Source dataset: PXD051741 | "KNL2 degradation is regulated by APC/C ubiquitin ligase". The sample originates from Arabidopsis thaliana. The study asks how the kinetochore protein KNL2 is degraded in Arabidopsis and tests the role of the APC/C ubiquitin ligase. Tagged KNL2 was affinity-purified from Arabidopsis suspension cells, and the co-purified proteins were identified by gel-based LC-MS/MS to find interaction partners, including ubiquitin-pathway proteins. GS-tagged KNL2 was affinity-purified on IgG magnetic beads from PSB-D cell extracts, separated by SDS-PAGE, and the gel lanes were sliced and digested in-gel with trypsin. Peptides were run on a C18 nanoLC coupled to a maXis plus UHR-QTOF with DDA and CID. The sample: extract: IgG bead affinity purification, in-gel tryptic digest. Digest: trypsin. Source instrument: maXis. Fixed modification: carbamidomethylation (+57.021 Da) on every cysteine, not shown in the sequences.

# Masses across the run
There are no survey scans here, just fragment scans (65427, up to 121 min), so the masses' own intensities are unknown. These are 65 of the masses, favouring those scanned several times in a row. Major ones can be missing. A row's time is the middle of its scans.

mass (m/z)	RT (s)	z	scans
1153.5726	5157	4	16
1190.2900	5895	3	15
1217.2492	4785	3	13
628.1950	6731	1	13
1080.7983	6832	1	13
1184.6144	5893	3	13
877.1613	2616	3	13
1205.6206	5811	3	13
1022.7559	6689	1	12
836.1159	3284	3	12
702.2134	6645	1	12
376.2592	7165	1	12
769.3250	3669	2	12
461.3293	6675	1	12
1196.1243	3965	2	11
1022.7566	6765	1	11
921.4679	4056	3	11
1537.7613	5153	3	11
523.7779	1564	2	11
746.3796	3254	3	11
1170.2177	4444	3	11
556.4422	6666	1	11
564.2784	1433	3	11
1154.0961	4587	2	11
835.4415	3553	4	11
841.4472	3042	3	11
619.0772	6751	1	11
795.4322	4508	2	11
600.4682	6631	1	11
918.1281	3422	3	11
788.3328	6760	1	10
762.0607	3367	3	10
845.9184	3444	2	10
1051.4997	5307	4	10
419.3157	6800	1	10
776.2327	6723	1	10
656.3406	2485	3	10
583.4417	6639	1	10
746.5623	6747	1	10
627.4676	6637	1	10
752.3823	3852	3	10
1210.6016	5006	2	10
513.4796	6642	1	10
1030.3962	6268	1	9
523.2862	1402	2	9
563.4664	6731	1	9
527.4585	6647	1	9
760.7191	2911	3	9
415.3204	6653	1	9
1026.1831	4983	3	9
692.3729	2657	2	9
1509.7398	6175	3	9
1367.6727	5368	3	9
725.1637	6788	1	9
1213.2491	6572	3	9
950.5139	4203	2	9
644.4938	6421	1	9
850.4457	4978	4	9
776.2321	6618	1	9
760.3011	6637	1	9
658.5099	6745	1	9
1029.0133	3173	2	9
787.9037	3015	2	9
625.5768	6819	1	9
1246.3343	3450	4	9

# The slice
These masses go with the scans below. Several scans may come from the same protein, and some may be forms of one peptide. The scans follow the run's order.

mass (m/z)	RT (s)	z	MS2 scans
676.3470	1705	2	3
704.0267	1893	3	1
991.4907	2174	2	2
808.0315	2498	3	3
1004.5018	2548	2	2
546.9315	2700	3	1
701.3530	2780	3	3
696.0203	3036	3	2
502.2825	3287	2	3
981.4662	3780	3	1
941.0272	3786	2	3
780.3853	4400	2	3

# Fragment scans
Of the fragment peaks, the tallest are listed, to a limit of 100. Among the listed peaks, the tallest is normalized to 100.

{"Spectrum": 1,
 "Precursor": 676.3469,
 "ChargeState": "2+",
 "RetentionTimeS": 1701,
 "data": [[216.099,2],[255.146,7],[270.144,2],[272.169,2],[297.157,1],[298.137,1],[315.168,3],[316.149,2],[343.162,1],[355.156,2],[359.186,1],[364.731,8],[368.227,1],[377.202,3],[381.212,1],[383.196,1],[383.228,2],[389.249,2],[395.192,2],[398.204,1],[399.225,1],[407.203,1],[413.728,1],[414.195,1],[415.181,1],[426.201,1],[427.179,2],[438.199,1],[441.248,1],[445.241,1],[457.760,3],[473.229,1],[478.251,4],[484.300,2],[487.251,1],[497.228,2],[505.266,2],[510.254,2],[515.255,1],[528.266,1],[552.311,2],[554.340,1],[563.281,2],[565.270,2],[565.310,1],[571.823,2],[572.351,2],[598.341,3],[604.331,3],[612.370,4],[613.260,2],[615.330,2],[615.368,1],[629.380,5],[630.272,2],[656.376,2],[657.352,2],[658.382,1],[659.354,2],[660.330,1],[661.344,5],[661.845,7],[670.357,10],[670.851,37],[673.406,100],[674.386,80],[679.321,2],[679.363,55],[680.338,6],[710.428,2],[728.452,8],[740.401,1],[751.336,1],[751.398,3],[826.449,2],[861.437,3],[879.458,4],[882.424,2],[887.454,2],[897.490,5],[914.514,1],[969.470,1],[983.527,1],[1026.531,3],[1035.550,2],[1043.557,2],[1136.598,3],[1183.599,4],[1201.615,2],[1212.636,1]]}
Interpretation: TNTGVQFVQETK (90%)
Protein: Serine/threonine-protein kinase VPS15 (VPS15, Q9M0E5)
Assigned peaks: 216.099 -> b2 | 377.202 -> y3 | 445.241 -> a5 | 473.229 -> b5 | 487.251 -> y4-H2O | 505.266 -> y4 | 604.331 -> y5 | 751.398 -> y6 | 861.437 -> y7-H2O | 879.458 -> y7 | 1035.550 -> y9 | 1136.598 -> y10

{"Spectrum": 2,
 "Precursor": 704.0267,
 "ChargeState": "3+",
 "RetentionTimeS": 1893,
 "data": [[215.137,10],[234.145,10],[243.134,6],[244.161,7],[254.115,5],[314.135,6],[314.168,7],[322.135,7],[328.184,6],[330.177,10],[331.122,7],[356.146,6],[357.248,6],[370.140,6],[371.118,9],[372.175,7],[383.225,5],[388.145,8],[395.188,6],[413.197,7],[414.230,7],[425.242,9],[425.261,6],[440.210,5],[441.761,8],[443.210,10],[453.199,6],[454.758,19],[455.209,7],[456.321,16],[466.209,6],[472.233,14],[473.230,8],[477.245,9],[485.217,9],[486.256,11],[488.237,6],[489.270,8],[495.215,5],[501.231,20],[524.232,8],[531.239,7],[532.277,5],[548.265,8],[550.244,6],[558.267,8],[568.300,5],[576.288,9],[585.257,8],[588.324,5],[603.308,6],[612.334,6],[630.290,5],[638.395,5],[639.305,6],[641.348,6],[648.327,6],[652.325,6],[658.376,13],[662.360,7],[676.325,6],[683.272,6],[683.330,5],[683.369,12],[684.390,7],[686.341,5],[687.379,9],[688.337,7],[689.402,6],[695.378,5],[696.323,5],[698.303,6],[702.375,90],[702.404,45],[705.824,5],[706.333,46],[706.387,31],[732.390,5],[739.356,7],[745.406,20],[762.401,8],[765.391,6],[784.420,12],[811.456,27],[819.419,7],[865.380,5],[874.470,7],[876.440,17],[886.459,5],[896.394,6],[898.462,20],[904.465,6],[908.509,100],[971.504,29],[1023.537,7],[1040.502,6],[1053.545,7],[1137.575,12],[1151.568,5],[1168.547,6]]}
Interpretation: KLGDPTATNPGSPESPVEVSK (90%)
Protein: hypothetical protein (AT9943_LOCUS13791, A0A7G2EVJ2)
Assigned peaks: 234.145 -> y2 | 414.230 -> b4 | 477.245 -> y9-H2O^2 | 486.256 -> y9^2 | 612.334 -> b6 | 641.348 -> y6-NH3 | 658.376 -> y6 | 683.330 -> b14^2 | 683.369 -> b7 | 745.406 -> y7 | 784.420 -> b8 | 898.462 -> b9 | 971.504 -> y9

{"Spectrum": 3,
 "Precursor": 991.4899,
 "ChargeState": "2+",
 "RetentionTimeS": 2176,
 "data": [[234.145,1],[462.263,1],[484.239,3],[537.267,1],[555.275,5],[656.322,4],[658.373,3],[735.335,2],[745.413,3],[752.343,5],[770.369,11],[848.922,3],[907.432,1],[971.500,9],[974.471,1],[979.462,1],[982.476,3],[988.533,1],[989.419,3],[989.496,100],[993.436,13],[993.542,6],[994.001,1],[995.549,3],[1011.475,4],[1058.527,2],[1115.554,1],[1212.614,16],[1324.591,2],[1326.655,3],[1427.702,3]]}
Against scan 2, this peptide measures about 128.09 Da lighter. The peaks in common include that scan's y2, y6, y7 and y9. Moved by the same mass: scan 2's b6 to 484.239 (b5 here), b7 to 555.275 (b6 here), b8 to 656.322 (b7 here), b9 to 770.369 (b8 here).
Interpretation: LGDPTATNPGSPESPVEVSK (99%)
Protein: hypothetical protein (AT9943_LOCUS13791, A0A7G2EVJ2)
Assigned peaks: 234.145 -> y2 | 462.263 -> y4 | 484.239 -> b5 | 537.267 -> b6-H2O | 555.275 -> b6 | 656.322 -> b7 | 658.373 -> y6 | 745.413 -> y7 | 752.343 -> b8-H2O | 770.369 -> b8 | 848.922 -> y17^2 | 907.432 -> b10-NH3 | 971.500 -> y9 | 982.476 -> p-H2O^2 | 1011.475 -> b11 | 1058.527 -> y10 | 1115.554 -> y11 | 1212.614 -> y12 | 1324.591 -> b14 | 1326.655 -> y13 | 1427.702 -> y14

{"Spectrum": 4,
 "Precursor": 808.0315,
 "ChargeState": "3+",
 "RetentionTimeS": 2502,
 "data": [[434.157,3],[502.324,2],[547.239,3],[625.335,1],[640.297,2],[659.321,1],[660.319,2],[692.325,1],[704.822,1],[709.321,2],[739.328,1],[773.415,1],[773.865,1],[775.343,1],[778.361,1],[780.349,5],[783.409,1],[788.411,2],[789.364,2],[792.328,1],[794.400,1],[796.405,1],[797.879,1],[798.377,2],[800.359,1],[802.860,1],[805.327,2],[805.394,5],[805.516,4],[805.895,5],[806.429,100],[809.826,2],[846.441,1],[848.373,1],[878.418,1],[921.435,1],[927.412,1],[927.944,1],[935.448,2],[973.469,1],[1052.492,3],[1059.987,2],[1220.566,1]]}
Interpretation: SAPLSHNSQEVEESFAEEEFR (90%)
Protein: Flocculation protein (DUF1296) (At3g07660, Q0WUY5)
Assigned peaks: 640.297 -> b12^2 | 704.822 -> b13^2 | 709.321 -> y5 | 739.328 -> b14-H2O^2 | 780.349 -> y6 | 848.373 -> b16-H2O^2 | 927.412 -> y7

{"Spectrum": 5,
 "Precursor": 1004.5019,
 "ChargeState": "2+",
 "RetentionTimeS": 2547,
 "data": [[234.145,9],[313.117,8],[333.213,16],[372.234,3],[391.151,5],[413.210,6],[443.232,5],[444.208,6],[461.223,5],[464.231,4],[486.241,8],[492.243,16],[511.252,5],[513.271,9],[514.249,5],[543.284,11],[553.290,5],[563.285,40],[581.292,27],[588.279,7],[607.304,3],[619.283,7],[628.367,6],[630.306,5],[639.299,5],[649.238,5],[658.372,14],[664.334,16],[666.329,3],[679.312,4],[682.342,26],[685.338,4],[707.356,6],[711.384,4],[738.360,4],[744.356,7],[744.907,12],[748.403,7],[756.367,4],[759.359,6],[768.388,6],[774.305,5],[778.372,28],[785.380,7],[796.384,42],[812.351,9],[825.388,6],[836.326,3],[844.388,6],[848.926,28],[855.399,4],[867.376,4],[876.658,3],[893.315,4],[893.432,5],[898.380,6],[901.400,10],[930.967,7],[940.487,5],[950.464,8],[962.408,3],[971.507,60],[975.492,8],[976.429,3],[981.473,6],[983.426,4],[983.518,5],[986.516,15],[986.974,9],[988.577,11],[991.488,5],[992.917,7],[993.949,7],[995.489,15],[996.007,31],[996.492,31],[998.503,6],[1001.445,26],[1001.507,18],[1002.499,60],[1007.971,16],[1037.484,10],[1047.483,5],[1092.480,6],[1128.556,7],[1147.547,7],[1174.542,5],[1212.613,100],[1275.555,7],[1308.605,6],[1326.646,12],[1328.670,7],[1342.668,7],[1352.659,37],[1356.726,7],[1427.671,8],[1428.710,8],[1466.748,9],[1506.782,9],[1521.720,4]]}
Relative to scan 3, the neutral mass is about 26.02 Da heavier. The peaks in common include scan 3's y2, y6, y9, y12, y13 and y17^2. Moved by the same mass: scan 3's b6 to 581.292, b7 to 682.342, b8 to 796.384, b11 to 1037.484.
Interpretation: (+26)-LGDPTATNPGSPESPVEVSK (85%)
Protein: hypothetical protein (AT9943_LOCUS13791, A0A7G2EVJ2)
Assigned peaks: 234.145 -> y2 | 333.213 -> y3 | 492.243 -> b5-H2O | 563.285 -> b6-H2O | 581.292 -> b6 | 639.299 -> internal-PESPVE | 658.372 -> y6 | 664.334 -> b7-H2O | 682.342 -> b7 | 768.388 -> a8 | 778.372 -> b8-H2O | 796.384 -> b8 | 848.926 -> y17^2 | 893.432 -> b9 | 950.464 -> b10 | 971.507 -> y9 | 995.489 -> p-H2O^2 | 1037.484 -> b11 | 1212.613 -> y12 | 1326.646 -> y13

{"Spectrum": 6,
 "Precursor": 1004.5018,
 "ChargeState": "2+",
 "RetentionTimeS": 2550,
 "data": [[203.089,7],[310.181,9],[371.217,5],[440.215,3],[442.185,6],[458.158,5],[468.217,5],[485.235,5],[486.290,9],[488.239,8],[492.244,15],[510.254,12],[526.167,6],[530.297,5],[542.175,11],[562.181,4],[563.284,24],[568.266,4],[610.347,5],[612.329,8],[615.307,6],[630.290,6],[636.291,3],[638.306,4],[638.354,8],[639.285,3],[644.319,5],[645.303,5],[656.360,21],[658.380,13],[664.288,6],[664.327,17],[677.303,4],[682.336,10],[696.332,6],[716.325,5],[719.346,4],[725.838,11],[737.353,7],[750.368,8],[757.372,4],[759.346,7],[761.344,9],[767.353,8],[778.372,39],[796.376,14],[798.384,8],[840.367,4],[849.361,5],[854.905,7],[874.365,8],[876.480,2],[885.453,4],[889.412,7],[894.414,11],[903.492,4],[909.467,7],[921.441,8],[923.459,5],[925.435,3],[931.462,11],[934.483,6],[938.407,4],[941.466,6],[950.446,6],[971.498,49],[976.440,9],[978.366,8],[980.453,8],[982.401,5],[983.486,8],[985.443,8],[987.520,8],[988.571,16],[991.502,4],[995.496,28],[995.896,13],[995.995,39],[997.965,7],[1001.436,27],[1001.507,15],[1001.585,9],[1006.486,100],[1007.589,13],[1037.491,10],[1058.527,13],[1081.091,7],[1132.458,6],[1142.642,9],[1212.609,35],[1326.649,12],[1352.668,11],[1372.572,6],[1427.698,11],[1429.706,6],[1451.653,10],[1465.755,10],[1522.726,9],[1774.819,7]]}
Interpretation: (+26)-LGDPTATNPGSPESPVEVSK (40%)
Protein: hypothetical protein (AT9943_LOCUS13791, A0A7G2EVJ2), if the peptide is right
Assigned peaks: 485.235 -> internal-PTATN | 492.244 -> b5-H2O | 510.254 -> b5 | 563.284 -> b6-H2O | 658.380 -> y6 | 664.327 -> b7-H2O | 682.336 -> b7 | 778.372 -> b8-H2O | 796.376 -> b8 | 950.446 -> b10 | 971.498 -> y9 | 995.496 -> p-H2O^2 | 995.995 -> p-NH3^2 | 1037.491 -> b11 | 1058.527 -> y10 | 1212.609 -> y12 | 1326.649 -> y13 | 1427.698 -> y14 | 1774.819 -> b18

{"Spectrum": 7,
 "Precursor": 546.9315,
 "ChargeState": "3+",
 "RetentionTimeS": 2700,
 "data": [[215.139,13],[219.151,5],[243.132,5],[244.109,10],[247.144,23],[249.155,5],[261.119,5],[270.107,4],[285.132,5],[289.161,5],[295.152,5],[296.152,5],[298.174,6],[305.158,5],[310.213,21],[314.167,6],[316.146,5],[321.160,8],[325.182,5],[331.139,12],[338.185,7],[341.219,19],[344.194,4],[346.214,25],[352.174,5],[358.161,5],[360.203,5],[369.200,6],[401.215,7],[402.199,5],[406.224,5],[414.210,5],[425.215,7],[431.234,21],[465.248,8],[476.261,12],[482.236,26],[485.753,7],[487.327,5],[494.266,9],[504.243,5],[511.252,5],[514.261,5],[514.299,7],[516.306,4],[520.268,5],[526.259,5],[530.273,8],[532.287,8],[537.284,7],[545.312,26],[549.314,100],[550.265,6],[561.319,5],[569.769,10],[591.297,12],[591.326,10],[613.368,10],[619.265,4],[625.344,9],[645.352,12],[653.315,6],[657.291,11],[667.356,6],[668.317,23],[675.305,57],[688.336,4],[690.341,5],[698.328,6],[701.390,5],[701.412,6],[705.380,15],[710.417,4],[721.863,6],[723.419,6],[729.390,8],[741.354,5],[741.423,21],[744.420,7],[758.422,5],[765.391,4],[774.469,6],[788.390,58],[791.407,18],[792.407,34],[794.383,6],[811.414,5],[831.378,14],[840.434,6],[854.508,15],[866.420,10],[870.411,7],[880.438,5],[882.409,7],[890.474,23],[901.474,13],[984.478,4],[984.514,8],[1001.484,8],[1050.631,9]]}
Interpretation: NWTVHGLYWGSYR (90%)
Protein: hypothetical protein (AT9943_LOCUS13791, A0A7G2EVJ2)
Assigned peaks: 321.160 -> y2-NH3 | 338.185 -> y2 | 425.215 -> y3 | 482.236 -> y4 | 569.769 -> y9^2 | 668.317 -> y5 | 831.378 -> y6 | 1001.484 -> y8

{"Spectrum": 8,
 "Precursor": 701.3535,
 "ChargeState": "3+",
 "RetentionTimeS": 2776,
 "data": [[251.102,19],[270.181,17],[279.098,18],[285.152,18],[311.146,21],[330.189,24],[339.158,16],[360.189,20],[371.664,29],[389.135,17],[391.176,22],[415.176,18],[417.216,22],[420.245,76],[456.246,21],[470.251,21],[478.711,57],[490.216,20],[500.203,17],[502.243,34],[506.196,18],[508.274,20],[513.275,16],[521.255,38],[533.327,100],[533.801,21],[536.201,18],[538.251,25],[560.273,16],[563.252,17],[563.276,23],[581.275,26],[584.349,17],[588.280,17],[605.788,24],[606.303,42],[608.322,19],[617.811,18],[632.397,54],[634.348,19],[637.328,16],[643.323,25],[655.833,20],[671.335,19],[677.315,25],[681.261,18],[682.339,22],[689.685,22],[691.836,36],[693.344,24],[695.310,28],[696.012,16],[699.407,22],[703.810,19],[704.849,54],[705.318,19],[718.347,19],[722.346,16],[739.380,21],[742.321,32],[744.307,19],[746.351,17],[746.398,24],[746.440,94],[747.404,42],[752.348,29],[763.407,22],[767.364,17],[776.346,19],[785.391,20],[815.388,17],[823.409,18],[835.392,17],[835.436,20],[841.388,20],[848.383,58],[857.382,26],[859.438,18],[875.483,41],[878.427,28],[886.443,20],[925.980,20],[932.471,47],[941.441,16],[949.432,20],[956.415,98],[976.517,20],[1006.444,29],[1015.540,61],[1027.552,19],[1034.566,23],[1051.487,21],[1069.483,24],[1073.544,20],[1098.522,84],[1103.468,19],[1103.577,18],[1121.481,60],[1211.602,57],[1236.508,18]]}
Interpretation: SM(ox)GVDHVVDLGTENVISSVK (99%)
Protein: hypothetical protein (AT9943_LOCUS13791, A0A7G2EVJ2)
Assigned peaks: 371.664 -> b7^2 | 420.245 -> y4 | 456.246 -> internal-ENVI | 478.711 -> b9^2 | 506.196 -> b5 | 508.274 -> y10-H2O^2 | 533.327 -> y5 | 632.397 -> y6 | 742.321 -> b7 | 746.440 -> y7 | 841.388 -> b8 | 875.483 -> y8 | 925.980 -> y18-NH3^2 | 956.415 -> b9 | 1015.540 -> y10-H2O | 1051.487 -> b10-H2O

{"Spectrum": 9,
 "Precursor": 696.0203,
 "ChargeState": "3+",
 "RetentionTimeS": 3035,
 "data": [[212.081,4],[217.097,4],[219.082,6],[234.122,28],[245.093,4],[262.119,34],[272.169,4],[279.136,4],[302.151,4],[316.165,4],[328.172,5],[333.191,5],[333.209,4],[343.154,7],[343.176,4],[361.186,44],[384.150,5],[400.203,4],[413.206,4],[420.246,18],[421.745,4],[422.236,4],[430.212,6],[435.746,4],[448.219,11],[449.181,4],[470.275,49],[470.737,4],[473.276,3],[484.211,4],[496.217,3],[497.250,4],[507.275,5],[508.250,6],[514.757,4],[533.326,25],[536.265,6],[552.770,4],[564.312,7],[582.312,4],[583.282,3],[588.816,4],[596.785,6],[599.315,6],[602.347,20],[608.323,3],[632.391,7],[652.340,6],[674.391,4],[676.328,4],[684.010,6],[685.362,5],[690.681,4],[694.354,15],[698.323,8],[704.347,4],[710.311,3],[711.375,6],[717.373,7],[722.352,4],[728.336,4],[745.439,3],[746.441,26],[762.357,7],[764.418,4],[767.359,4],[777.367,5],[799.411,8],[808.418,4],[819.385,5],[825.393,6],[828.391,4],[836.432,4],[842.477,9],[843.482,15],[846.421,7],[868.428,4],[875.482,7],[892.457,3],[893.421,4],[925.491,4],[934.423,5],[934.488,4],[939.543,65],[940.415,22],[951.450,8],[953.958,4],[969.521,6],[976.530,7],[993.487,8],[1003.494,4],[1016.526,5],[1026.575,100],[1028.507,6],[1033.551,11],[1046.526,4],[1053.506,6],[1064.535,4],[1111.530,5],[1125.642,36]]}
Compared with scan 8, this peptide measures about 16.00 Da lighter. Shared peaks include scan 8's y4, y5, y6, y7 and y8. Shifted by that mass: that scan's b8 to 825.393, b9 to 940.415.
Interpretation: SMGVDHVVDLGTENVISSVK (99%)
Protein: hypothetical protein (AT9943_LOCUS13791, A0A7G2EVJ2)
Assigned peaks: 219.082 -> b2 | 333.209 -> y3 | 413.206 -> b8^2 | 420.246 -> y4 | 533.326 -> y5 | 632.391 -> y6 | 746.441 -> y7 | 777.367 -> b15^2 | 825.393 -> b8 | 868.428 -> b17-H2O^2 | 875.482 -> y8 | 925.491 -> y18-H2O^2 | 934.488 -> y18^2 | 940.415 -> b9 | 976.530 -> y9 | 1016.526 -> y10-NH3 | 1033.551 -> y10 | 1053.506 -> b10

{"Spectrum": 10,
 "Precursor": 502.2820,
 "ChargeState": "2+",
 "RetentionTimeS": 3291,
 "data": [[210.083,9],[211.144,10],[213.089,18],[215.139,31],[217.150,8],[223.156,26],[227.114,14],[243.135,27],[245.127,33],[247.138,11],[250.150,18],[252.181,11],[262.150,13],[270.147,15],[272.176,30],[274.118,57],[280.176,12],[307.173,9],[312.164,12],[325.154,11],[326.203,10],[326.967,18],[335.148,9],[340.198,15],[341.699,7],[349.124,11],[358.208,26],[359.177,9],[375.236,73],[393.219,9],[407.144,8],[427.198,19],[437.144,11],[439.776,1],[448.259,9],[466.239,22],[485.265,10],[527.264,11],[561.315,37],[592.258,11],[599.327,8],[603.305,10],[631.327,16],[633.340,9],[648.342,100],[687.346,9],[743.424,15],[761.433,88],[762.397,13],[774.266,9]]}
Interpretation: ELLSWLSR (99%)
Protein: hypothetical protein (AT9943_LOCUS13791, A0A7G2EVJ2)
Assigned peaks: 215.139 -> a2 | 243.135 -> b2 | 245.127 -> y2-NH3 | 262.150 -> y2 | 274.118 -> internal-SW | 358.208 -> y3-NH3 | 375.236 -> y3 | 561.315 -> y4 | 631.327 -> y5-NH3 | 648.342 -> y5 | 743.424 -> y6-H2O | 761.433 -> y6

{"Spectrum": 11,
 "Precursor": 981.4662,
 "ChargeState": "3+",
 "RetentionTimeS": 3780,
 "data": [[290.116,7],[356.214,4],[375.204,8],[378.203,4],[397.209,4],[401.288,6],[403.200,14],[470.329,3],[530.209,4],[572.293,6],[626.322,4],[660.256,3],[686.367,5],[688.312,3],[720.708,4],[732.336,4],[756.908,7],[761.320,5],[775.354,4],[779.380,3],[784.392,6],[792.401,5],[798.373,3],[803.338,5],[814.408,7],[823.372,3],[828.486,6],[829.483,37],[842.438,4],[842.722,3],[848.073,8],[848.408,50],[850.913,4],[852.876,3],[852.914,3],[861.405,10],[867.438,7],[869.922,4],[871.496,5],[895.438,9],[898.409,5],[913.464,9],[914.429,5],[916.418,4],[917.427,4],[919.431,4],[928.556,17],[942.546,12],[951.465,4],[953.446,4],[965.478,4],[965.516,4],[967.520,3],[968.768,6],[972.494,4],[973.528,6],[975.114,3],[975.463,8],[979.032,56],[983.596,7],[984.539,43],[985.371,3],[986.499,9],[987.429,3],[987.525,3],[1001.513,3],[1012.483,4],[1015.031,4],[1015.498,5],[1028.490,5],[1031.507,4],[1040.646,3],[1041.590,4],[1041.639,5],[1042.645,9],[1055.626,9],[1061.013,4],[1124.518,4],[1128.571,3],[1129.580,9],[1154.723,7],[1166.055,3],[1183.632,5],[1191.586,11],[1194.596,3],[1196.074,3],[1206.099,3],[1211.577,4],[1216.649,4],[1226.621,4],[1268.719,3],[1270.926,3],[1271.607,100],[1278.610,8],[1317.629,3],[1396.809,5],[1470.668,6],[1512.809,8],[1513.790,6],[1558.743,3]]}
Interpretation: no confident match

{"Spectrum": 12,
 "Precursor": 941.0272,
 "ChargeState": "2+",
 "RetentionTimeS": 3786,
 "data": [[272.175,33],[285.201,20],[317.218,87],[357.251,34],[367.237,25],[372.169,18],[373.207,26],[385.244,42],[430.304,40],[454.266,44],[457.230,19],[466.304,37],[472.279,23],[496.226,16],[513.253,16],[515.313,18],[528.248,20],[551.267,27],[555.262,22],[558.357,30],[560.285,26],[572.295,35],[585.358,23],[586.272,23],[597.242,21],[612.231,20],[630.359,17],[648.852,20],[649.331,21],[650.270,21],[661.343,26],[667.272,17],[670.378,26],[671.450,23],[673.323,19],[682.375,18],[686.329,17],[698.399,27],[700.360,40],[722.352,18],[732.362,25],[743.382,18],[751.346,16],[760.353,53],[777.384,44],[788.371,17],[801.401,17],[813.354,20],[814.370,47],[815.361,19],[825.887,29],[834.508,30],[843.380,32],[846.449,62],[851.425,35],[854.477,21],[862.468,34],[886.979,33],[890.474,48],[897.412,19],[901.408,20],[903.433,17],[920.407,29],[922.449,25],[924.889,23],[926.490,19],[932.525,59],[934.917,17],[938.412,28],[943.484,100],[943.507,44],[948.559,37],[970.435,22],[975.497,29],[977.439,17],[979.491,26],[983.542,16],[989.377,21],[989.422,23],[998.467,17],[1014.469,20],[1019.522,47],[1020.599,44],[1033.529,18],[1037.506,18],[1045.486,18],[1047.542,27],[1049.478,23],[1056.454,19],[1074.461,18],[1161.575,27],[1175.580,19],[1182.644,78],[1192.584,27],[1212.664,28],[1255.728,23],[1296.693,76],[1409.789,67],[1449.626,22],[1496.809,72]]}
Interpretation: VIATSLNYANYLQILGK (99%)
Protein: hypothetical protein (AT9943_LOCUS13791, A0A7G2EVJ2)
Assigned peaks: 317.218 -> y3 | 357.251 -> a4 | 367.237 -> b4-H2O | 373.207 -> internal-IATS | 385.244 -> b4 | 430.304 -> y4 | 454.266 -> b5-H2O | 472.279 -> b5 | 558.357 -> y5 | 585.358 -> b6 | 648.852 -> y11^2 | 671.450 -> y6 | 682.375 -> b7-NH3 | 834.508 -> y7 | 862.468 -> b8 | 932.525 -> p-NH3^2 | 948.559 -> y8 | 1047.542 -> b10 | 1182.644 -> y10 | 1192.584 -> b11-H2O | 1296.693 -> y11 | 1409.789 -> y12 | 1496.809 -> y13

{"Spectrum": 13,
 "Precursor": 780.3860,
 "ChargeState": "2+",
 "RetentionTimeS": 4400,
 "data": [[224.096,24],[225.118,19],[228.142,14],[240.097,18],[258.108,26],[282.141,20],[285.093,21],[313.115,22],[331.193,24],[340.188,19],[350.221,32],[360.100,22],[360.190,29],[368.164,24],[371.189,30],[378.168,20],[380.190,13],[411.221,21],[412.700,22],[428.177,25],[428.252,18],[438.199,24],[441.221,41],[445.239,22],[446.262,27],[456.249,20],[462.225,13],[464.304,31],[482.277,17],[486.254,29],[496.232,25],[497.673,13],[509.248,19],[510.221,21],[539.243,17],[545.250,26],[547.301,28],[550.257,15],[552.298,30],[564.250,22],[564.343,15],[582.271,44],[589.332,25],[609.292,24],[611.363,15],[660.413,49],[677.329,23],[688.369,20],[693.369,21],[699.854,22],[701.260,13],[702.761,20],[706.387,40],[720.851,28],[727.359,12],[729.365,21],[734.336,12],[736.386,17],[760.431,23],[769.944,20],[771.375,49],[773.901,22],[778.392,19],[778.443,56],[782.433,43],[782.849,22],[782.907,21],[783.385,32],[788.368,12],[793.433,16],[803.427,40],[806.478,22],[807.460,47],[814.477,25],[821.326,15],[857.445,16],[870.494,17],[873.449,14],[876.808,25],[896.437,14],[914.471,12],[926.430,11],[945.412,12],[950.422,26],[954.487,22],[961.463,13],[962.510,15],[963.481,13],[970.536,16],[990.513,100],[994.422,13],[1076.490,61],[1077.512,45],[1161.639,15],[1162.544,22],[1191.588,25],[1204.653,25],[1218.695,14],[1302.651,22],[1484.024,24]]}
Interpretation: QELIDFFDEYIK (90%)
Protein: Insulin-degrading enzyme-like 1, peroxisomal (PXM16, O22941)
Assigned peaks: 240.097 -> b2-H2O | 258.108 -> b2 | 371.189 -> b3 | 552.298 -> y4 | 582.271 -> b5-NH3 | 771.375 -> p-H2O^2 | 961.463 -> y7 | 1076.490 -> y8 | 1302.651 -> y10

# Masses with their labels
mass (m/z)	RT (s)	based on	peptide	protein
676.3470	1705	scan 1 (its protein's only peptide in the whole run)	TNTGVQFVQETK	VPS15 (rests on one peptide)
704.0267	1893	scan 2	KLGDPTATNPGSPESPVEVSK	hypothetical protein (A0A7G2EVJ2)
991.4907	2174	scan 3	LGDPTATNPGSPESPVEVSK	hypothetical protein (A0A7G2EVJ2)
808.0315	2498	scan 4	SAPLSHNSQEVEESFAEEEFR	Flocculation protein (DUF1296) (Q0WUY5)
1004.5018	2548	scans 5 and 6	(+26)-LGDPTATNPGSPESPVEVSK	hypothetical protein (A0A7G2EVJ2)
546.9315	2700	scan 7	NWTVHGLYWGSYR	hypothetical protein (A0A7G2EVJ2)
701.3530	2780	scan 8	SM(ox)GVDHVVDLGTENVISSVK	hypothetical protein (A0A7G2EVJ2)
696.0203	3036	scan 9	SMGVDHVVDLGTENVISSVK	hypothetical protein (A0A7G2EVJ2)
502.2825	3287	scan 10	ELLSWLSR	hypothetical protein (A0A7G2EVJ2)
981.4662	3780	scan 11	not assigned	-
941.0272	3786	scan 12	VIATSLNYANYLQILGK	hypothetical protein (A0A7G2EVJ2)
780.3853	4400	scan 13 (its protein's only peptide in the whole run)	QELIDFFDEYIK	PXM16 (rests on one peptide)

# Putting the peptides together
- Scans 2, 3, 5, 7, 8, 9, 10 and 12: 6 peptides of hypothetical protein (AT9943_LOCUS13791, A0A7G2EVJ2). These scans cover residues 8-28, 45-61, 193-212, 270-282 and 295-302 of its 348 residues. Scan 6 may belong here too.